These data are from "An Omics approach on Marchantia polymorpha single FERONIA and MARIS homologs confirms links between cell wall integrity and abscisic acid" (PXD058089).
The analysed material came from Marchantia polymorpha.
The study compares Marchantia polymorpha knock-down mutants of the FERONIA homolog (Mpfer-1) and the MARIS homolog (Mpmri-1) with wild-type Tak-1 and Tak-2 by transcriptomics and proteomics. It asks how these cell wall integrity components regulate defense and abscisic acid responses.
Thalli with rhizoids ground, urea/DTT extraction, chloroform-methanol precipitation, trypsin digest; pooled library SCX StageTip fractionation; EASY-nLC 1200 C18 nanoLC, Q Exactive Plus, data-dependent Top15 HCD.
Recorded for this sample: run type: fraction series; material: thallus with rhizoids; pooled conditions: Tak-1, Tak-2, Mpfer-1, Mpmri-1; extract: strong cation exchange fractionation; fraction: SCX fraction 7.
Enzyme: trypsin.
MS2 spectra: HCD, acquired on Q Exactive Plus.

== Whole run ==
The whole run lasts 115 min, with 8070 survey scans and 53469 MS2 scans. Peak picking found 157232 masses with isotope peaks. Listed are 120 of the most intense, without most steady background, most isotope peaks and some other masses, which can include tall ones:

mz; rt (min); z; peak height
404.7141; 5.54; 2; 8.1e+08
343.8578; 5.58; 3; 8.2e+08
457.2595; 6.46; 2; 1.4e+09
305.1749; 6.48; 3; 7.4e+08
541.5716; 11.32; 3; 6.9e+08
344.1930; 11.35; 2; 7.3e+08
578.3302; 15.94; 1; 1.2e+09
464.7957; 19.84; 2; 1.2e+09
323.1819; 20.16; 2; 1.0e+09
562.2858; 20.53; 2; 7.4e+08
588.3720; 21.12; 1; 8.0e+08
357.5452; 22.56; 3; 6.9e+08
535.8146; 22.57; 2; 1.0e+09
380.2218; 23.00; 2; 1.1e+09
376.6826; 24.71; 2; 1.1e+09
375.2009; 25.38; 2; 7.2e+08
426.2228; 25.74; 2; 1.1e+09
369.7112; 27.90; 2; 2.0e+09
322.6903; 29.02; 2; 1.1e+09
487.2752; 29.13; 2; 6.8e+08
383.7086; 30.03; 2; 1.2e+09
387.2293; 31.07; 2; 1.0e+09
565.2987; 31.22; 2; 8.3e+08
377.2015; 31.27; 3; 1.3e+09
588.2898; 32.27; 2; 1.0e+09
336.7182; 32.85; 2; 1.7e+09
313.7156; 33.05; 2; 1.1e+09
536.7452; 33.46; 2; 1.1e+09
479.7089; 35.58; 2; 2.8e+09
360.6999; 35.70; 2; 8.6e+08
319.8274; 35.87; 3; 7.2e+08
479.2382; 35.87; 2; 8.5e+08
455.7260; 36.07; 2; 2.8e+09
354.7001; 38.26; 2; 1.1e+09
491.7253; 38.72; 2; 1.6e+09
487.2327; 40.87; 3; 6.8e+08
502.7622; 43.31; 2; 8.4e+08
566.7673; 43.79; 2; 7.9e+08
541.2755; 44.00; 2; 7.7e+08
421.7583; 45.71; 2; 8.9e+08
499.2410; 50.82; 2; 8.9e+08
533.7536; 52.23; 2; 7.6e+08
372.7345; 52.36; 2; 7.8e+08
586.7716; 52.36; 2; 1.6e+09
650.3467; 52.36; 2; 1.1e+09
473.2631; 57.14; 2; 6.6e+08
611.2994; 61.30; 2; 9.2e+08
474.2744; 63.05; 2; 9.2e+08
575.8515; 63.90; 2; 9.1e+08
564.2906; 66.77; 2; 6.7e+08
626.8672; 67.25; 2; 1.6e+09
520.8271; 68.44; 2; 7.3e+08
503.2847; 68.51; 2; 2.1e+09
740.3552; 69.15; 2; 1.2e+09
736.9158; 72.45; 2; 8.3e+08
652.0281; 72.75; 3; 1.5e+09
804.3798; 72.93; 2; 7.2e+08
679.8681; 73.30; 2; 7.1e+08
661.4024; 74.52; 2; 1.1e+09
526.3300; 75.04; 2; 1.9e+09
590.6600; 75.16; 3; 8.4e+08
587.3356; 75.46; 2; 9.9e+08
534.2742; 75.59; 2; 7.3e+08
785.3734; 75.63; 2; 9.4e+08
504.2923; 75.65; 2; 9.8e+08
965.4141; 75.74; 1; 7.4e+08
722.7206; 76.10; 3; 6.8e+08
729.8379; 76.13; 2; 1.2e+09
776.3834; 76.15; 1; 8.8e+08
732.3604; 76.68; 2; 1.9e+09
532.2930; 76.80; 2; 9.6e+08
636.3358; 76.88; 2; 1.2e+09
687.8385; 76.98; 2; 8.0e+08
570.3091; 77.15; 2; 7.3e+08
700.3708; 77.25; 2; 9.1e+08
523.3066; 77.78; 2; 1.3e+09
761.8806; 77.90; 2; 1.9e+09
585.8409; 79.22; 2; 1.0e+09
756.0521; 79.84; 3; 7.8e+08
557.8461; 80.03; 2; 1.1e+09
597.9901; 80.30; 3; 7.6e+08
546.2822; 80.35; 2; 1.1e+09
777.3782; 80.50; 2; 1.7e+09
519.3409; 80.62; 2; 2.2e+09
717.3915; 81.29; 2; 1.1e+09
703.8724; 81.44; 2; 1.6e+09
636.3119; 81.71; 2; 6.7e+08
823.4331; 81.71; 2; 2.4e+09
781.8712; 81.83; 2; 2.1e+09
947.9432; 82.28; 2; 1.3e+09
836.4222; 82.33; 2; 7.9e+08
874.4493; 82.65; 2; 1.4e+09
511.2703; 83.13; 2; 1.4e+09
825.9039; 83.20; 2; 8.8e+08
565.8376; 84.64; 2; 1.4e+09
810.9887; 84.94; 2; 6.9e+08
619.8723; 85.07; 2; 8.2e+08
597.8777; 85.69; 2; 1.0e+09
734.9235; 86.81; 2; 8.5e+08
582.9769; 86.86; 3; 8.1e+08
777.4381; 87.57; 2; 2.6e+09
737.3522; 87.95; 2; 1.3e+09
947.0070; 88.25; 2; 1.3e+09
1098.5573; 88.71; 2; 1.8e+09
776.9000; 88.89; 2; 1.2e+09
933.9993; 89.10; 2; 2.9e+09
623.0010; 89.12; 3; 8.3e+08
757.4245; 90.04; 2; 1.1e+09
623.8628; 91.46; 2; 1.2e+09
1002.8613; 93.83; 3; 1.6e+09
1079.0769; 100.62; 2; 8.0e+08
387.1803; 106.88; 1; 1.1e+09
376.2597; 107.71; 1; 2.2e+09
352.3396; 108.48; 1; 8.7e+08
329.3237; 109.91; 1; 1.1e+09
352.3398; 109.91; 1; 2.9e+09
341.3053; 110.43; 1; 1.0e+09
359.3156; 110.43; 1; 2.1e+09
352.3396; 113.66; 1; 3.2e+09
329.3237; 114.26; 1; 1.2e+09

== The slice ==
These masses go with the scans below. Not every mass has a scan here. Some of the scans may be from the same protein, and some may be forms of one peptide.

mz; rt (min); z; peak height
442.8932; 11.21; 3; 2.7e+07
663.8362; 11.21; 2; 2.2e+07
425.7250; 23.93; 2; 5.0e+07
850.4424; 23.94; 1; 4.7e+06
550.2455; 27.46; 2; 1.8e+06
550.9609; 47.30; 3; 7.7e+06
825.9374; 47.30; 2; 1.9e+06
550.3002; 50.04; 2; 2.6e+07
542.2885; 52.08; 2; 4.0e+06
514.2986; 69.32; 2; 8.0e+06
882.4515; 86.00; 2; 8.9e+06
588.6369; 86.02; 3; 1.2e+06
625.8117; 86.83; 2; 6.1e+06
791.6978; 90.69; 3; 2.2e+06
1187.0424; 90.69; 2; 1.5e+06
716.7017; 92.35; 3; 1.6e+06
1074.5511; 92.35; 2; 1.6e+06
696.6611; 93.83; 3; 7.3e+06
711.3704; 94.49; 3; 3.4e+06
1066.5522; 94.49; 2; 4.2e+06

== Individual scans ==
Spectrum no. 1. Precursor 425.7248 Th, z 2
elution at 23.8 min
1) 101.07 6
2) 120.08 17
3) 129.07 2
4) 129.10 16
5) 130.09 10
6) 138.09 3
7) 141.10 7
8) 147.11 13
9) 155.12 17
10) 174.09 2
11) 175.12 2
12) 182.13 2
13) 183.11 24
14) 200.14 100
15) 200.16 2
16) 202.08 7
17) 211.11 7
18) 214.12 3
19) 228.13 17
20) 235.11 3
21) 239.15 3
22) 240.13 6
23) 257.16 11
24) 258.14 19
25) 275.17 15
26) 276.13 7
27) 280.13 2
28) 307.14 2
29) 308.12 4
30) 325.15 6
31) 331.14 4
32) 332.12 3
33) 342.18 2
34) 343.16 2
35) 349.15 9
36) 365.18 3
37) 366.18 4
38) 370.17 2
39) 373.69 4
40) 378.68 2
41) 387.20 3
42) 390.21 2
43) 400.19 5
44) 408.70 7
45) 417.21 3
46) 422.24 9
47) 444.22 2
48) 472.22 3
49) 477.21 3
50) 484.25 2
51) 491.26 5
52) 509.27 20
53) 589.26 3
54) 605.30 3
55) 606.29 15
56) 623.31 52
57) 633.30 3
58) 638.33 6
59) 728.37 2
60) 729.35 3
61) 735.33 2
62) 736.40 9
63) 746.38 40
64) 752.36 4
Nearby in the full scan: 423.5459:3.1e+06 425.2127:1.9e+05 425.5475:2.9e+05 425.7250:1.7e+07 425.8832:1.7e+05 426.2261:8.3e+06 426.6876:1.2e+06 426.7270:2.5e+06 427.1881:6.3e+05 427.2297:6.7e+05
Putative IDs:
1) NLNSFQK (0.99)
Protein: Small ribosomal subunit protein uS4c (rps4, P06358)
Assigned peaks: y1 (147.11), y2 (275.17), y3 (422.24), y4 (509.27), y5 (623.31), y6 (736.40), b2 (228.13), b3 (342.18), y1-H2O (129.10), y1-NH3 (130.09), y2-H2O (257.16), y2-NH3 (258.14), y4-H2O (491.26), y5-H2O (605.30), y5-NH3 (606.29), b2-NH3 (211.11), b3-NH3 (325.15), a2 (200.14), precursor-NH3++ (417.21), NS-CO internal (174.09), NS internal (202.08), SF internal (235.11), FQ internal (276.13), NSF-H2O internal (331.14), NSF internal (349.15), NSFQ internal (477.21), imm(Q) (101.07), imm(F) (120.08)

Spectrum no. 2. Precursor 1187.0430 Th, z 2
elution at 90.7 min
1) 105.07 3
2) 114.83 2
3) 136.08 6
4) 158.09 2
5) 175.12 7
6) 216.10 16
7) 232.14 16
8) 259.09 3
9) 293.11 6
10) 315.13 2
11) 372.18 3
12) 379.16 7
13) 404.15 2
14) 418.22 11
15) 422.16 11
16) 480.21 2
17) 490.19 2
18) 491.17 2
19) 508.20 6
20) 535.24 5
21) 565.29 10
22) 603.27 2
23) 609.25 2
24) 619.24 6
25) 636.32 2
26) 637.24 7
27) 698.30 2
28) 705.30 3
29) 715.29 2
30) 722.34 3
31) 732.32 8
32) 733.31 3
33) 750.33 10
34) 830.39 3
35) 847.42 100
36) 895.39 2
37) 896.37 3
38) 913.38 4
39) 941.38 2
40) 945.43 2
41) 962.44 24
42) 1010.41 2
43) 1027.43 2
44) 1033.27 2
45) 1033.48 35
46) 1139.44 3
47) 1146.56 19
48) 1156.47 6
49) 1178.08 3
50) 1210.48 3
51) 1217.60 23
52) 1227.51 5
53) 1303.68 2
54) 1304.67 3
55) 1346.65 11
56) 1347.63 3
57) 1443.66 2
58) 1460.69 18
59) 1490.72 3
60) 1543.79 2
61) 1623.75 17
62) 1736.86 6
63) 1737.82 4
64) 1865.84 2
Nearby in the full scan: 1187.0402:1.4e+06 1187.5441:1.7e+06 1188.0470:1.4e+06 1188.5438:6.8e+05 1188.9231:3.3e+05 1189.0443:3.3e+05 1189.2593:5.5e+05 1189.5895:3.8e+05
Putative IDs:
1) SQYEELYNEAIADPNAFWGR (0.99)
Protein: Acetyl-coenzyme A synthetase (AXG93_868s1380, A0A176VK83)
Assigned peaks: y1 (175.12), y2 (232.14), y3 (418.22), y4 (565.29), y5 (636.32), y7 (847.42), y8 (962.44), y9 (1033.48), y10 (1146.56), y11 (1217.60), y12 (1346.65), y13 (1460.69), y14 (1623.75), b2 (216.10), b3 (379.16), b4 (508.20), b5 (637.24), b6 (750.33), b7 (913.38), b8 (1027.43), b9 (1156.47), b10 (1227.51), y1-NH3 (158.09), y7-NH3 (830.39), y13-NH3 (1443.66), y13-NH3++ (722.34), b4-H2O (490.19), b4-NH3 (491.17), b5-H2O (619.24), b6-H2O (732.32), b6-NH3 (733.31), b7-NH3 (896.37), b8-NH3 (1010.41), b9-NH3 (1139.44), b10-NH3 (1210.48), a4 (480.21), a5 (609.25), EE internal (259.09), YE internal (293.11), NEA internal (315.13), EEL internal (372.18), YEE-H2O internal (404.15), YEE internal (422.16), YEEL internal (535.24), imm(Y) (136.08)

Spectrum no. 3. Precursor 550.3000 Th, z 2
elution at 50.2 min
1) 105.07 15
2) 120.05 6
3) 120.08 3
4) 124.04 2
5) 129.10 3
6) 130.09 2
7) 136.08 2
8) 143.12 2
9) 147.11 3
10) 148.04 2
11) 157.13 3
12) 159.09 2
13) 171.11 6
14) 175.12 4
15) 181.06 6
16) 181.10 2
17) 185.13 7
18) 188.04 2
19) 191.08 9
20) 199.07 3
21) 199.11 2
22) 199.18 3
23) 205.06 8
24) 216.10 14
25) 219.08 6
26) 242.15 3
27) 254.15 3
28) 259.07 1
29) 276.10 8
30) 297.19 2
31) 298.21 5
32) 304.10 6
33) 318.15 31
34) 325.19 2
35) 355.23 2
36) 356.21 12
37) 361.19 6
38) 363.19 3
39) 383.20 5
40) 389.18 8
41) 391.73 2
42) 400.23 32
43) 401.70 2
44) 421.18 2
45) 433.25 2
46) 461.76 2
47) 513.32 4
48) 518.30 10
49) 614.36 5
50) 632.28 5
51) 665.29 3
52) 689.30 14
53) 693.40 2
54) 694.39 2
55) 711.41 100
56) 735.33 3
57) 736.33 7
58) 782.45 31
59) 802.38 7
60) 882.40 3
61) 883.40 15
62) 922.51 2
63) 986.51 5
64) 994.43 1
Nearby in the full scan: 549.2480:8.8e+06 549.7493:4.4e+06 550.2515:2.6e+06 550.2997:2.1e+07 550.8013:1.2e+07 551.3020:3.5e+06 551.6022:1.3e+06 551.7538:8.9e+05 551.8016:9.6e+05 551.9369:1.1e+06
Putative IDs:
1) LGM(ox)APTIPGAR (0.99)
Protein: Small ribosomal subunit protein uS4c (rps4, P06358)
Assigned peaks: y1 (175.12), y4 (400.23), y5 (513.32), y6 (614.36), y7 (711.41), y7++ (356.21), y8 (782.45), y8++ (391.73), y10 (986.51), b2 (171.11), b3 (318.15), b4 (389.18), y4-NH3 (383.20), y7-H2O (693.40), y7-NH3 (694.39), y10-CH4SO (922.51), b3-CH4SO (254.15), b4-CH4SO (325.19), a2 (143.12), a4 (361.19), precursor-CH4SO++ (518.30), PT-H2O internal (181.10), M(ox)A-CO internal (191.08), PT internal (199.11), GM(ox) internal (205.06), M(ox)A internal (219.08), GM(ox)A internal (276.10)

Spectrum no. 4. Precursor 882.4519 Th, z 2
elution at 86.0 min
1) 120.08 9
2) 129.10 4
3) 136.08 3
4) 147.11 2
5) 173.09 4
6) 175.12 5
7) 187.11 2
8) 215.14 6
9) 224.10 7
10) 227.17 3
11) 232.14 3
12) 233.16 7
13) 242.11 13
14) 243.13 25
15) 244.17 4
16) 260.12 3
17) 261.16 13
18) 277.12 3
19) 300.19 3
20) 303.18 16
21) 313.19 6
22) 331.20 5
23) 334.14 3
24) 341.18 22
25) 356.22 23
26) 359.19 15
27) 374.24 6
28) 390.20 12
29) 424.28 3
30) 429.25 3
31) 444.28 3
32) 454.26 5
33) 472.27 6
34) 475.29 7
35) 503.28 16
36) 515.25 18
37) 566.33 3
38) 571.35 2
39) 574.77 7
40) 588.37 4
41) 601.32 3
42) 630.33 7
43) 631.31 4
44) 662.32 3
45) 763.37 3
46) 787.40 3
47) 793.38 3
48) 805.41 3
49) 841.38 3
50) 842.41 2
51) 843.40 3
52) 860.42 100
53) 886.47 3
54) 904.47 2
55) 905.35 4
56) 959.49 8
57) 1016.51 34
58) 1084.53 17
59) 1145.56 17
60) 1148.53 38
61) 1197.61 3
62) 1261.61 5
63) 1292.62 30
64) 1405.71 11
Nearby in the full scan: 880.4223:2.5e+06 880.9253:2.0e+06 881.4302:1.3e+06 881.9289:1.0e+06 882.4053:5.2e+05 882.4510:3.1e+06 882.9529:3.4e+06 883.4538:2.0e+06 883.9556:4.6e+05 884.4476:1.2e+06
Putative IDs:
1) ATSVIFEGVPTFPDAGR (0.99)
Protein: Acetyl-coenzyme A synthetase (AXG93_868s1380, A0A176VK83)
Assigned peaks: y1 (175.12), y2 (232.14), y3 (303.18), y5 (515.25), y6 (662.32), y7 (763.37), y8 (860.42), y9 (959.49), y10 (1016.51), y11 (1145.56), y12 (1292.62), y13 (1405.71), b2 (173.09), b3 (260.12), b4 (359.19), b5 (472.27), b8 (805.41), b9 (904.47), y8-H2O (842.41), y8-NH3 (843.40), b3-H2O (242.11), b4-H2O (341.18), b5-H2O (454.26), b8-H2O (787.40), b9-H2O (886.47), a4 (331.20), a5 (444.28), SV internal (187.11), IF-CO internal (233.16), IF internal (261.16), FE internal (277.12), SVI internal (300.19), FEG internal (334.14), IFE internal (390.20), imm(F) (120.08)

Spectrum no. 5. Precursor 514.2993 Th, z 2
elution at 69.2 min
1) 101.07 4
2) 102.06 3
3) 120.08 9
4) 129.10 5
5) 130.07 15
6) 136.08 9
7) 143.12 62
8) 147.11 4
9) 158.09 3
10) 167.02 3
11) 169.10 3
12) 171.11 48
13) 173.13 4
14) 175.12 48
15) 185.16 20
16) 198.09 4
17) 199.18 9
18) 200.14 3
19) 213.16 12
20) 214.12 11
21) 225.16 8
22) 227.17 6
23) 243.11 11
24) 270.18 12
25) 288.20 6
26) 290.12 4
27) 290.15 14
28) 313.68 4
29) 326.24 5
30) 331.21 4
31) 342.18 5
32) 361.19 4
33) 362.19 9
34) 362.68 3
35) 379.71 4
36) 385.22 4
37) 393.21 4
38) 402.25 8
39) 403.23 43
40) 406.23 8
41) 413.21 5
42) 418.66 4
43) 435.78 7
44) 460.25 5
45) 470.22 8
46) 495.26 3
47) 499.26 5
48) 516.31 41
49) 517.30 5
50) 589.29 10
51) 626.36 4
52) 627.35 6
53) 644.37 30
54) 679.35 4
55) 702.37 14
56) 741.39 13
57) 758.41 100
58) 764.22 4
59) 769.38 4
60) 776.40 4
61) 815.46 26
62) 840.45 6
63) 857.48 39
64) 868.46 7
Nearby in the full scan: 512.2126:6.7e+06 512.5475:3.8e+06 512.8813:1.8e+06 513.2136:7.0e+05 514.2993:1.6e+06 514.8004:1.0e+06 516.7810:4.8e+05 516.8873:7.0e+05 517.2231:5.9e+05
Putative IDs:
1) GLVNQIIDR (0.99)
Protein: Small ribosomal subunit protein uS4c (rps4, P06358)
Assigned peaks: y1 (175.12), y2 (290.15), y3 (403.23), y4 (516.31), y5 (644.37), y6 (758.41), y6++ (379.71), y7 (857.48), b2 (171.11), b3 (270.18), y1-NH3 (158.09), y3-H2O (385.22), y5-H2O (626.36), y5-NH3 (627.35), y5-H2O++ (313.68), y6-NH3 (741.39), y7-NH3 (840.45), b5-NH3 (495.26), a2 (143.12), LV-CO internal (185.16), II-CO internal (199.18), LV internal (213.16), VN internal (214.12), II internal (227.17), NQ internal (243.11), VNQ internal (342.18), imm(Q) (101.07)

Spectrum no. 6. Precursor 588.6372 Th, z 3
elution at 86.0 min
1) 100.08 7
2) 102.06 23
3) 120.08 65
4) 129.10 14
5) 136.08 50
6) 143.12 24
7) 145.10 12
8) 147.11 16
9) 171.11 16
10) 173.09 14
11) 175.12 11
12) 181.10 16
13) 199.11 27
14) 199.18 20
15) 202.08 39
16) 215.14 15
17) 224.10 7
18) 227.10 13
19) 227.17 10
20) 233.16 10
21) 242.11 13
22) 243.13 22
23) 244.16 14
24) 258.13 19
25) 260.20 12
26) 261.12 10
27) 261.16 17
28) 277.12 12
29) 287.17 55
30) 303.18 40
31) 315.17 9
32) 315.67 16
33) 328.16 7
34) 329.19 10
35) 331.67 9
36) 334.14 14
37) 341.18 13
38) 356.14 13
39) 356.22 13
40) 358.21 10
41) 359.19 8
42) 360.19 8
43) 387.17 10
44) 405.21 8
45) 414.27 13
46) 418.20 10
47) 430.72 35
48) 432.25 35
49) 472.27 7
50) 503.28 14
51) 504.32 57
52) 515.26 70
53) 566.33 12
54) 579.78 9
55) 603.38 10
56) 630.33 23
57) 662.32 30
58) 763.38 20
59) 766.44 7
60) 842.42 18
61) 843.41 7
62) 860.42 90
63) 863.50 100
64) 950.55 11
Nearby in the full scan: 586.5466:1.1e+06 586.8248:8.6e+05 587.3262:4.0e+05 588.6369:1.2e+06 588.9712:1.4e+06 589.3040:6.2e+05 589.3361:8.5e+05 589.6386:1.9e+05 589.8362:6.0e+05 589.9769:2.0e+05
Same neutral mass as scan 4, at another charge and at about the same time. Recurring here: scan 4's b4, b5, y1, y3, y5, y6, y7 and y8.
Putative IDs:
1) ATSVIFEGVPTFPDAGR (0.99)
Protein: Acetyl-coenzyme A synthetase (AXG93_868s1380, A0A176VK83)
Assigned peaks: y1 (175.12), y3 (303.18), y4 (418.20), y5 (515.26), y5++ (258.13), y6 (662.32), y6++ (331.67), y7 (763.38), y8 (860.42), y8++ (430.72), b2 (173.09), b4 (359.19), b5 (472.27), y8-H2O (842.42), b3-H2O (242.11), b4-H2O (341.18), a2 (145.10), FEG internal (334.14), imm(E) (102.06), imm(F) (120.08)
Probable second peptide in the scan: SGGIPYVPFLK [z=2] - y1 (147.11), b3 (202.08), y2 (260.20), b4 (315.17), y4 (504.32), y5 (603.38), y7 (863.50)

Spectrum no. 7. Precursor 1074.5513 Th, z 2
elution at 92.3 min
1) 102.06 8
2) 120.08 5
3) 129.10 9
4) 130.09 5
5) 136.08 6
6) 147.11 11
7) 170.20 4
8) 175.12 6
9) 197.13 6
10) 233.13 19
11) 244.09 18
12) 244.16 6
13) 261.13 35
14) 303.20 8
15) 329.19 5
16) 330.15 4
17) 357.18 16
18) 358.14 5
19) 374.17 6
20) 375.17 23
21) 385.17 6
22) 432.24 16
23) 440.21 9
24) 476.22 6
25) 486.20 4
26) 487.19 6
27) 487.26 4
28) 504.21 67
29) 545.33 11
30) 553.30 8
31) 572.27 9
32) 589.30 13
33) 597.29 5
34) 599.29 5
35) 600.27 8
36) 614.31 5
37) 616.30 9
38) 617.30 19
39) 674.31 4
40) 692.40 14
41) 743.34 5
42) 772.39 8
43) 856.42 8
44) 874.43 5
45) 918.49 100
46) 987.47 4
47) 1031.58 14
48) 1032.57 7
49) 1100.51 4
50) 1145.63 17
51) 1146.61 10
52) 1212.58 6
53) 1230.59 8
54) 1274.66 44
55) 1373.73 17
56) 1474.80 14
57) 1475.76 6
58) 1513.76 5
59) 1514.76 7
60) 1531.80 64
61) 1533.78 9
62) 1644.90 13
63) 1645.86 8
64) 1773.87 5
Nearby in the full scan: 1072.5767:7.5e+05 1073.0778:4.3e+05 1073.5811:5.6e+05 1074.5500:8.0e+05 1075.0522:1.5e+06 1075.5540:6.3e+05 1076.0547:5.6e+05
Putative IDs:
1) M(ox)LNEIGTVENIPEFIEGVK (0.99)
Protein: Citrate synthase (AXG93_1433s1090, A0A176WA80)
Assigned peaks: y1 (147.11), y3 (303.20), y4 (432.24), y5 (545.33), y6 (692.40), y8 (918.49), y9 (1031.58), y10 (1145.63), y11 (1274.66), y12 (1373.73), y13 (1474.80), y14 (1531.80), y15 (1644.90), b2 (261.13), b3 (375.17), b4 (504.21), b5 (617.30), b6 (674.31), b8 (874.43), b11 (1230.59), y1-H2O (129.10), y1-NH3 (130.09), y14-NH3 (1514.76), b2-CH4SO (197.13), b3-NH3 (358.14), b4-CH4SO (440.21), b4-H2O (486.20), b4-NH3 (487.19), b5-CH4SO (553.30), b5-H2O (599.29), b5-NH3 (600.27), b8-H2O (856.42), b11-H2O (1212.58), a2 (233.13), a4 (476.22), a5 (589.30), NE internal (244.09), LNE internal (357.18), PEF internal (374.17), IPEF internal (487.26), PEFIE internal (616.30), imm(E) (102.06), imm(F) (120.08)

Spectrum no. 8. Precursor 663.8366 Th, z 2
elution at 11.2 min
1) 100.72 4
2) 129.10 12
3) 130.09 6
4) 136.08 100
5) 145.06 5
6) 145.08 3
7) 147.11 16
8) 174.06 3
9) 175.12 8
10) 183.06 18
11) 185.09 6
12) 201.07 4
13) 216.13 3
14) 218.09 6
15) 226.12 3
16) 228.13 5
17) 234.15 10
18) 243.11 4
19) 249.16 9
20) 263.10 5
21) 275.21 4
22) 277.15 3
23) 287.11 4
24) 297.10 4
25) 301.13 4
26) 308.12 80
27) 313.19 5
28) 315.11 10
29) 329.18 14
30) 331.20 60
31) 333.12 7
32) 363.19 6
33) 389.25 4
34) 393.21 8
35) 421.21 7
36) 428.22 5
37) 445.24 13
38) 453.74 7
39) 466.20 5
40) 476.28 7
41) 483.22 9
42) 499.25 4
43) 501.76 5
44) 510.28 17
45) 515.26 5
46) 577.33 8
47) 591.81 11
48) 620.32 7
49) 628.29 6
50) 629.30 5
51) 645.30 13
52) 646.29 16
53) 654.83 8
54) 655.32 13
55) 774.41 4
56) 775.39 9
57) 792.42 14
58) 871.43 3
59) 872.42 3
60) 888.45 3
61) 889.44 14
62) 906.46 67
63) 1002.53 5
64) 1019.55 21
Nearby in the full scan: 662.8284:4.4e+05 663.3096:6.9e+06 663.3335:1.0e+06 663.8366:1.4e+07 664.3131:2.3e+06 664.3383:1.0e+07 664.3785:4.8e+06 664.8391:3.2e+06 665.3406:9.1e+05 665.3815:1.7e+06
Putative IDs:
1) SGYINQSTSNKK (0.99)
Protein: Small ribosomal subunit protein uS4c (rps4, P06358)
Assigned peaks: y1 (147.11), y2 (275.21), y3 (389.25), y4 (476.28), y5 (577.33), y7 (792.42), y8 (906.46), y8++ (453.74), y9 (1019.55), y9++ (510.28), y10++ (591.81), y11++ (620.32), b2 (145.06), b3 (308.12), b4 (421.21), y1-H2O (129.10), y1-NH3 (130.09), y7-H2O (774.41), y7-NH3 (775.39), y8-H2O (888.45), y8-NH3 (889.44), y9-NH3 (1002.53), y9-NH3++ (501.76), b6-H2O (645.30), b6-NH3 (646.29), a4 (393.21), precursor-H2O++ (654.83), precursor-NH3++ (655.32), IN internal (228.13), NQ internal (243.11), YI-CO internal (249.16), YI internal (277.15), imm(Y) (136.08)

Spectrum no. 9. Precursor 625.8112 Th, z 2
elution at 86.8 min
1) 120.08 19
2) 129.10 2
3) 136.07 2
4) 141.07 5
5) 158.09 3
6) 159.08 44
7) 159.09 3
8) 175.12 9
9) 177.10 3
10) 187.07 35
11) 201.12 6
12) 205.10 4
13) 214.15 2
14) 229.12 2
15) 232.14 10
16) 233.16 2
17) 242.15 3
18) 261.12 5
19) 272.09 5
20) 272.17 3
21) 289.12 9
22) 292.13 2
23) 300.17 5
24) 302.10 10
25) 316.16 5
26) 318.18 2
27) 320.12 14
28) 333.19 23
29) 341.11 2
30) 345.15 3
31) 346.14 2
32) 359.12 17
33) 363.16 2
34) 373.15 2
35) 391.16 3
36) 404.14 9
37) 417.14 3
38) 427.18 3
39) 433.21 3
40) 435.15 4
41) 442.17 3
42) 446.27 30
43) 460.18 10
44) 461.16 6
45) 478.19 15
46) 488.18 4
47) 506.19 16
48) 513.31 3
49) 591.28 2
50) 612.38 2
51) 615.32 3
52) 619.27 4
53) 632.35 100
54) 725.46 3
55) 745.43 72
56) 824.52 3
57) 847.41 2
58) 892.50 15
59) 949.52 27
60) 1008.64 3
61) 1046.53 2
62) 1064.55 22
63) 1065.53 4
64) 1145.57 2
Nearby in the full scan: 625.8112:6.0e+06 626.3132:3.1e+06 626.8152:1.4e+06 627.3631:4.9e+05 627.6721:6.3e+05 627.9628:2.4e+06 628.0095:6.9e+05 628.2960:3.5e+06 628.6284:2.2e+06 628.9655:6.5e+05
Putative IDs:
1) DADGFIWITGR (0.99)
Protein: Acetyl-coenzyme A synthetase (AXG93_868s1380, A0A176VK83)
Assigned peaks: y1 (175.12), y2 (232.14), y3 (333.19), y4 (446.27), y5 (632.35), y6 (745.43), y7 (892.50), y8 (949.52), y9 (1064.55), b2 (187.07), b3 (302.10), b4 (359.12), b5 (506.19), b6 (619.27), y1-NH3 (158.09), y3-NH3 (316.16), y5-NH3 (615.32), y9-H2O (1046.53), b4-H2O (341.11), b5-H2O (488.18), a2 (159.08), a5 (478.19), a6 (591.28), GF-CO internal (177.10), GF internal (205.10), IW-CO internal (272.17), IW internal (300.17), GFI internal (318.18), DGF internal (320.12), ADGF internal (391.16), DGFI internal (433.21), imm(F) (120.08), imm(W) (159.09)

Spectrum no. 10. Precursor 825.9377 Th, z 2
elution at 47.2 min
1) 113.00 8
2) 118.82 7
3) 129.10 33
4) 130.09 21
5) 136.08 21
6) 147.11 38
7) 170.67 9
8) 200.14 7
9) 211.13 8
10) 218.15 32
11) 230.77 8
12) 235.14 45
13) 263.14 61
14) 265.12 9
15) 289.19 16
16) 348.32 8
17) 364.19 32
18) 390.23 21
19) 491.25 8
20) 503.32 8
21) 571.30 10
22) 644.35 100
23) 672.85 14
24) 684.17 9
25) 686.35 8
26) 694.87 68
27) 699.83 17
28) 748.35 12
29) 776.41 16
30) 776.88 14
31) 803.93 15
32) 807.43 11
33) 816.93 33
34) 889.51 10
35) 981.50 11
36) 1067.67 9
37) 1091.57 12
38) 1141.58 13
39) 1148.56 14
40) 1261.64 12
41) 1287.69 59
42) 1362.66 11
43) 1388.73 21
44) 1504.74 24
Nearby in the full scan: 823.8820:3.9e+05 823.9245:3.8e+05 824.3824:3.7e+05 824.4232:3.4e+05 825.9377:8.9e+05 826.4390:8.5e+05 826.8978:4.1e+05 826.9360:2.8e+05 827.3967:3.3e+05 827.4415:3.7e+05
Putative IDs:
1) VYTPVSDRTEITAAK (0.99)
Protein: Citrate synthase (AXG93_1433s1090, A0A176WA80)
Assigned peaks: y1 (147.11), y2 (218.15), y3 (289.19), y4 (390.23), y5 (503.32), y8 (889.51), y10 (1091.57), y12 (1287.69), y12++ (644.35), y13 (1388.73), y13++ (694.87), y14++ (776.41), b2 (263.14), b3 (364.19), b10 (1148.56), b11 (1261.64), y1-H2O (129.10), y1-NH3 (130.09), y2-H2O (200.14), y13-NH3++ (686.35), b12-H2O++ (672.85), a2 (235.14), precursor-H2O++ (816.93), YT internal (265.12), imm(Y) (136.08)

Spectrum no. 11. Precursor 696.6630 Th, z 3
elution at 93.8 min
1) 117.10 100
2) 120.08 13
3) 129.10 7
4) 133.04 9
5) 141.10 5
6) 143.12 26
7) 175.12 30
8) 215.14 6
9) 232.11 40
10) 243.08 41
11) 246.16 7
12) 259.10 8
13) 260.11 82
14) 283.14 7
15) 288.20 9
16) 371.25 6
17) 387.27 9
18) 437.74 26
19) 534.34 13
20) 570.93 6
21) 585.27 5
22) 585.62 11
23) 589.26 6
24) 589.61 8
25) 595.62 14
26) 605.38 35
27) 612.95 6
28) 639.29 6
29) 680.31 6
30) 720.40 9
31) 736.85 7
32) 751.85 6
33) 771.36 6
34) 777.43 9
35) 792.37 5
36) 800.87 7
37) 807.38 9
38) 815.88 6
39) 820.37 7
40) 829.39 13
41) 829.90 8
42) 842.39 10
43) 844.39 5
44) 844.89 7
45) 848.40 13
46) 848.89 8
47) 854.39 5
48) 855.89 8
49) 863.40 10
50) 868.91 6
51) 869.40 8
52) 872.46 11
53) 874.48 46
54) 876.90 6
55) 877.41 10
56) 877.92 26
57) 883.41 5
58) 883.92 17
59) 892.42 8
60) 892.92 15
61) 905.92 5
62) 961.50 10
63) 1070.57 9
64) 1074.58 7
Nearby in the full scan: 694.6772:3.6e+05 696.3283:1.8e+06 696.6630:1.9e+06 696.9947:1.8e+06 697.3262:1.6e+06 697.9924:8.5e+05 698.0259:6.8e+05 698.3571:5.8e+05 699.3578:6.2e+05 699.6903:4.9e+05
Putative IDs: unidentified

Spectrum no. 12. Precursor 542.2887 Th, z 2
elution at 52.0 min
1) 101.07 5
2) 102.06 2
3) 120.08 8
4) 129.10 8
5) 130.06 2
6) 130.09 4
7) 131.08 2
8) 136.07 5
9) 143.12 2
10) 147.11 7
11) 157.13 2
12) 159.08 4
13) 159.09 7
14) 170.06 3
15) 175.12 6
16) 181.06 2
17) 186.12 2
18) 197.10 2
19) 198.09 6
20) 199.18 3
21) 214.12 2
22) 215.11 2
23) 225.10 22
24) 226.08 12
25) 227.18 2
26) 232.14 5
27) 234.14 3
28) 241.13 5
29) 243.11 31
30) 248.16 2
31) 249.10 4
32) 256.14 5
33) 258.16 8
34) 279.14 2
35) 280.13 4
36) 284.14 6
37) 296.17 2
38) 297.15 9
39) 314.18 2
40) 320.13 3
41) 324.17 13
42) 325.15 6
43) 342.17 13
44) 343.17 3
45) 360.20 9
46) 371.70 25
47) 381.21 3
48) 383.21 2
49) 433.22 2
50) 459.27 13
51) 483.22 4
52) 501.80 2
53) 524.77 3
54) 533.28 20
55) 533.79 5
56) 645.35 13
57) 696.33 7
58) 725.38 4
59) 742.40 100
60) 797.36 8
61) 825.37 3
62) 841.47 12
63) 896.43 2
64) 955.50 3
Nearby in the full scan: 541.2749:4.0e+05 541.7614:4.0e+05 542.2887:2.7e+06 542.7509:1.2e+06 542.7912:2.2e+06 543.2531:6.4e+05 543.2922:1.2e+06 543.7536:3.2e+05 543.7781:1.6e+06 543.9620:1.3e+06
Putative IDs:
1) QNVPWVQGR (0.99)
Protein: Acetyl-coenzyme A synthetase (AXG93_868s1380, A0A176VK83)
Assigned peaks: y1 (175.12), y2 (232.14), y3 (360.20), y4 (459.27), y5 (645.35), y6 (742.40), y6++ (371.70), y7 (841.47), y8 (955.50), b2 (243.11), b3 (342.17), y3-NH3 (343.17), y6-NH3 (725.38), b2-H2O (225.10), b2-NH3 (226.08), b3-H2O (324.17), b3-NH3 (325.15), a1 (101.07), a2 (215.11), a3 (314.18), precursor-H2O++ (533.28), NV-CO internal (186.12), NV internal (214.12), PW-CO internal (256.14), PW internal (284.14), VPW internal (383.21), imm(W) (159.09)

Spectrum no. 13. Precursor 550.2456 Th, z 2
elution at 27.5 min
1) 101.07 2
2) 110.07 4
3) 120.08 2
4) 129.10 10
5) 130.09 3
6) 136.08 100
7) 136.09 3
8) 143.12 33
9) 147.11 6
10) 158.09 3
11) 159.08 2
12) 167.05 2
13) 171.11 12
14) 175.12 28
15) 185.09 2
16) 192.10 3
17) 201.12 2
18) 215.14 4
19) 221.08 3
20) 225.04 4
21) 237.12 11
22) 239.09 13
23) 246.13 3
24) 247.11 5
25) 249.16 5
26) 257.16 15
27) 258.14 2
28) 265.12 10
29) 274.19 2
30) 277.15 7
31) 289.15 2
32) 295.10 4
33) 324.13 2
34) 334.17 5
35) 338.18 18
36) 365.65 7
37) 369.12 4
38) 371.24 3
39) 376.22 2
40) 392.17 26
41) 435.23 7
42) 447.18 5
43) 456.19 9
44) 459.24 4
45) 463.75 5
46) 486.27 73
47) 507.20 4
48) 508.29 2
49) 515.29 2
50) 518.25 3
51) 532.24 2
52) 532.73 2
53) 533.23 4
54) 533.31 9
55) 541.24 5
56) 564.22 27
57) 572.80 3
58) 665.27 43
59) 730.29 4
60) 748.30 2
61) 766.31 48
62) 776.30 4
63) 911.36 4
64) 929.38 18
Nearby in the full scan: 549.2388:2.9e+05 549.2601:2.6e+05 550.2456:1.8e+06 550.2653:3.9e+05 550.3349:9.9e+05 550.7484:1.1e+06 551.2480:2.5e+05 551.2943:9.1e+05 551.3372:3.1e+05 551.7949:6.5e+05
Putative IDs:
1) GLYTTGDGC(cam)R (0.99)
Protein: Acetyl-coenzyme A synthetase (AXG93_868s1380, A0A176VK83)
Assigned peaks: y1 (175.12), y3 (392.17), y4 (507.20), y5 (564.22), y6 (665.27), y7 (766.31), y8 (929.38), b2 (171.11), b3 (334.17), y1-NH3 (158.09), y6-H2O++ (324.13), y7-H2O (748.30), y8-H2O (911.36), y8-H2O++ (456.19), b5-H2O (518.25), a2 (143.12), precursor-H2O++ (541.24), TG internal (159.08), YT-CO internal (237.12), YT-H2O internal (247.11), LY-CO internal (249.16), YT internal (265.12), LY internal (277.15), imm(Y) (136.08)

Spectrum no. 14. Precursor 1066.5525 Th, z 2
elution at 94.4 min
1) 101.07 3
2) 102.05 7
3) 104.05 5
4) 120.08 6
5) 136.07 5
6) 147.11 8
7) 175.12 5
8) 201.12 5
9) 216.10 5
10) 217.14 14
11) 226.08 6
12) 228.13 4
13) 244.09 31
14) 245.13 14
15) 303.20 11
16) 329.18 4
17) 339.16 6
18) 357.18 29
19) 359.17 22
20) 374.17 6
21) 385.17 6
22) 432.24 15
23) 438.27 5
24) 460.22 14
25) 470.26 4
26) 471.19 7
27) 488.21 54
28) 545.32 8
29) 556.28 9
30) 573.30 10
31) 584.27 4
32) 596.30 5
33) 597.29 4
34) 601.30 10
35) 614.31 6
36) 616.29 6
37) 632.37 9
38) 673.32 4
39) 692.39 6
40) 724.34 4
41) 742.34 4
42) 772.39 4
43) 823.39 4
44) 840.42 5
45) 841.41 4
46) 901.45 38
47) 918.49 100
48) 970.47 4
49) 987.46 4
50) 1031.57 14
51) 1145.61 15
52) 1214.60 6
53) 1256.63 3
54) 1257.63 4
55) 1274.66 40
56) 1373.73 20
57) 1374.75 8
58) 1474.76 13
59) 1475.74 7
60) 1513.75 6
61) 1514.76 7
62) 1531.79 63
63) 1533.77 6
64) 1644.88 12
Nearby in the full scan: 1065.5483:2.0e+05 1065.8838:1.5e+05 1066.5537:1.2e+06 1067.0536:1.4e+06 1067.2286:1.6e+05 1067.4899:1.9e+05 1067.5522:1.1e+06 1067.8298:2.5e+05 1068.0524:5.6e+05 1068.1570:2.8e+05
Compared with scan 7, the neutral mass is about 16.00 Da lighter. The peaks in common include that scan's y6, y8, y9, y10, y11, y12, y14 and y15. Shifted by that mass: scan 7's b2 to 245.13, b3 to 359.17, b4 to 488.21, b5 to 601.30, b11 to 1214.60.
Putative IDs:
1) MLNEIGTVENIPEFIEGVK (0.99)
Protein: Citrate synthase (AXG93_1433s1090, A0A176WA80)
Assigned peaks: y1 (147.11), y3 (303.20), y4 (432.24), y5 (545.32), y6 (692.39), y8 (918.49), y9 (1031.57), y10 (1145.61), y10++ (573.30), y11 (1274.66), y12 (1373.73), y13 (1474.76), y14 (1531.79), y15 (1644.88), b2 (245.13), b3 (359.17), b4 (488.21), b5 (601.30), b11 (1214.60), y11-H2O (1256.63), y11-NH3 (1257.63), y14-NH3 (1514.76), b4-NH3 (471.19), b5-NH3 (584.27), b7-NH3 (742.34), b8-H2O (840.42), b8-NH3 (841.41), a2 (217.14), a4 (460.22), TV internal (201.12), NE-CO internal (216.10), NE-H2O internal (226.08), LN internal (228.13), NE internal (244.09), LNE-H2O internal (339.16), LNE internal (357.18), PEF internal (374.17), LNEI internal (470.26), PEFIE internal (616.29), PEFIEG internal (673.32), imm(E) (102.05), imm(M) (104.05), imm(F) (120.08)

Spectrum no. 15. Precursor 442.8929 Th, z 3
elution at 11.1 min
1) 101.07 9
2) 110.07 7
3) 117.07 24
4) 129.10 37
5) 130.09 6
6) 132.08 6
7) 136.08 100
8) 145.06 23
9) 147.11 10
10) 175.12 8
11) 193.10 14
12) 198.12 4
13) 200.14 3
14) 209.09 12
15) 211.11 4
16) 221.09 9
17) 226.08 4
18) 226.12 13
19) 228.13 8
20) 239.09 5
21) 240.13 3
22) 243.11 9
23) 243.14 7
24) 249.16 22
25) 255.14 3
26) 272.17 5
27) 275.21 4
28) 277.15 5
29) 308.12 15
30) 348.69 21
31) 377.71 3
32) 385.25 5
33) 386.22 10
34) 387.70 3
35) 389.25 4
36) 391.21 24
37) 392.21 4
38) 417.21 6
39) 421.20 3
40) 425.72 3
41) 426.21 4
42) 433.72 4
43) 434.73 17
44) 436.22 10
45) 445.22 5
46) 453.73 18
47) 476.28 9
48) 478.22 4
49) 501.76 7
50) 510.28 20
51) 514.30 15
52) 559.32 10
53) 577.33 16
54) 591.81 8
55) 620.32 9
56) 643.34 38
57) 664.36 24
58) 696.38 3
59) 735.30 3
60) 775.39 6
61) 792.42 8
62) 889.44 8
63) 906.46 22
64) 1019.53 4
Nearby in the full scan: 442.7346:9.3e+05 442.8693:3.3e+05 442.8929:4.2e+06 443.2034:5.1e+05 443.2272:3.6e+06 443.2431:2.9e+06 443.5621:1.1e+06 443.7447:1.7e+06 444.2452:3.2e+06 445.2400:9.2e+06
Same neutral mass as scan 8, in a different charge state and at about the same time. Shared peaks include that scan's y4, y5, y7, y8, y8++, y9++, y10++ and y11++.
Putative IDs:
1) SGYINQSTSNKK (0.99)
Protein: Small ribosomal subunit protein uS4c (rps4, P06358)
Assigned peaks: y1 (147.11), y2 (275.21), y3 (389.25), y4 (476.28), y5 (577.33), y6 (664.36), y7 (792.42), y8 (906.46), y8++ (453.73), y9++ (510.28), y10++ (591.81), y11++ (620.32), b2 (145.06), b3 (308.12), b4 (421.20), y1-H2O (129.10), y1-NH3 (130.09), y5-H2O (559.32), y7-NH3 (775.39), y7-H2O++ (387.70), y8-NH3 (889.44), y8-NH3++ (445.22), y9-NH3++ (501.76), a2 (117.07), GY-CO internal (193.10), IN-CO internal (200.14), GY internal (221.09), IN internal (228.13), NQ internal (243.11), NK internal (243.14), YI-CO internal (249.16), YI internal (277.15), imm(Q) (101.07), imm(Y) (136.08)

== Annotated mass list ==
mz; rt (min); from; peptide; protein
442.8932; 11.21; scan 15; SGYINQSTSNKK; rps4
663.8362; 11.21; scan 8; SGYINQSTSNKK; rps4
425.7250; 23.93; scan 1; NLNSFQK; rps4
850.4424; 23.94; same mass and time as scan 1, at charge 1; NLNSFQK; rps4
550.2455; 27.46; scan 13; GLYTTGDGC(cam)R; Acetyl-coenzyme A synthetase (A0A176VK83)
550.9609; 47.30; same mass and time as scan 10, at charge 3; VYTPVSDRTEITAAK; Citrate synthase (A0A176WA80)
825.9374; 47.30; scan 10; VYTPVSDRTEITAAK; Citrate synthase (A0A176WA80)
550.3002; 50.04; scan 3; LGM(ox)APTIPGAR; rps4
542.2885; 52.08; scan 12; QNVPWVQGR; Acetyl-coenzyme A synthetase (A0A176VK83)
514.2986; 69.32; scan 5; GLVNQIIDR; rps4
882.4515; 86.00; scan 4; ATSVIFEGVPTFPDAGR; Acetyl-coenzyme A synthetase (A0A176VK83)
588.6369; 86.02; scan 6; ATSVIFEGVPTFPDAGR; Acetyl-coenzyme A synthetase (A0A176VK83)
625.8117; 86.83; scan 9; DADGFIWITGR; Acetyl-coenzyme A synthetase (A0A176VK83)
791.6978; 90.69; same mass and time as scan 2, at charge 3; SQYEELYNEAIADPNAFWGR; Acetyl-coenzyme A synthetase (A0A176VK83)
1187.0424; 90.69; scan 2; SQYEELYNEAIADPNAFWGR; Acetyl-coenzyme A synthetase (A0A176VK83)
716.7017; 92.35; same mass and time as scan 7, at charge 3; M(ox)LNEIGTVENIPEFIEGVK; Citrate synthase (A0A176WA80)
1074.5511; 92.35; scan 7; M(ox)LNEIGTVENIPEFIEGVK; Citrate synthase (A0A176WA80)
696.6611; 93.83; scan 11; unknown; -
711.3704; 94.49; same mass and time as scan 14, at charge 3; MLNEIGTVENIPEFIEGVK; Citrate synthase (A0A176WA80)
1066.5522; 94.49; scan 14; MLNEIGTVENIPEFIEGVK; Citrate synthase (A0A176WA80)

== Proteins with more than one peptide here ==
- Scans 1, 3, 5, 8 and 15: 4 peptides of Small ribosomal subunit protein uS4c (rps4, P06358). These scans cover residues 30-41, 99-109, 152-158 and 174-182 of its 202 residues.
- Scans 2, 4, 6, 9, 12 and 13: 5 peptides of Acetyl-coenzyme A synthetase (AXG93_868s1380, A0A176VK83). These scans cover residues 62-81, 278-286, 378-394, 547-556 and 558-568 of its 698 residues.
- Scans 7, 10 and 14: 2 peptides of Citrate synthase (AXG93_1433s1090, A0A176WA80). These scans cover residues 346-364 and 489-503 of its 528 residues.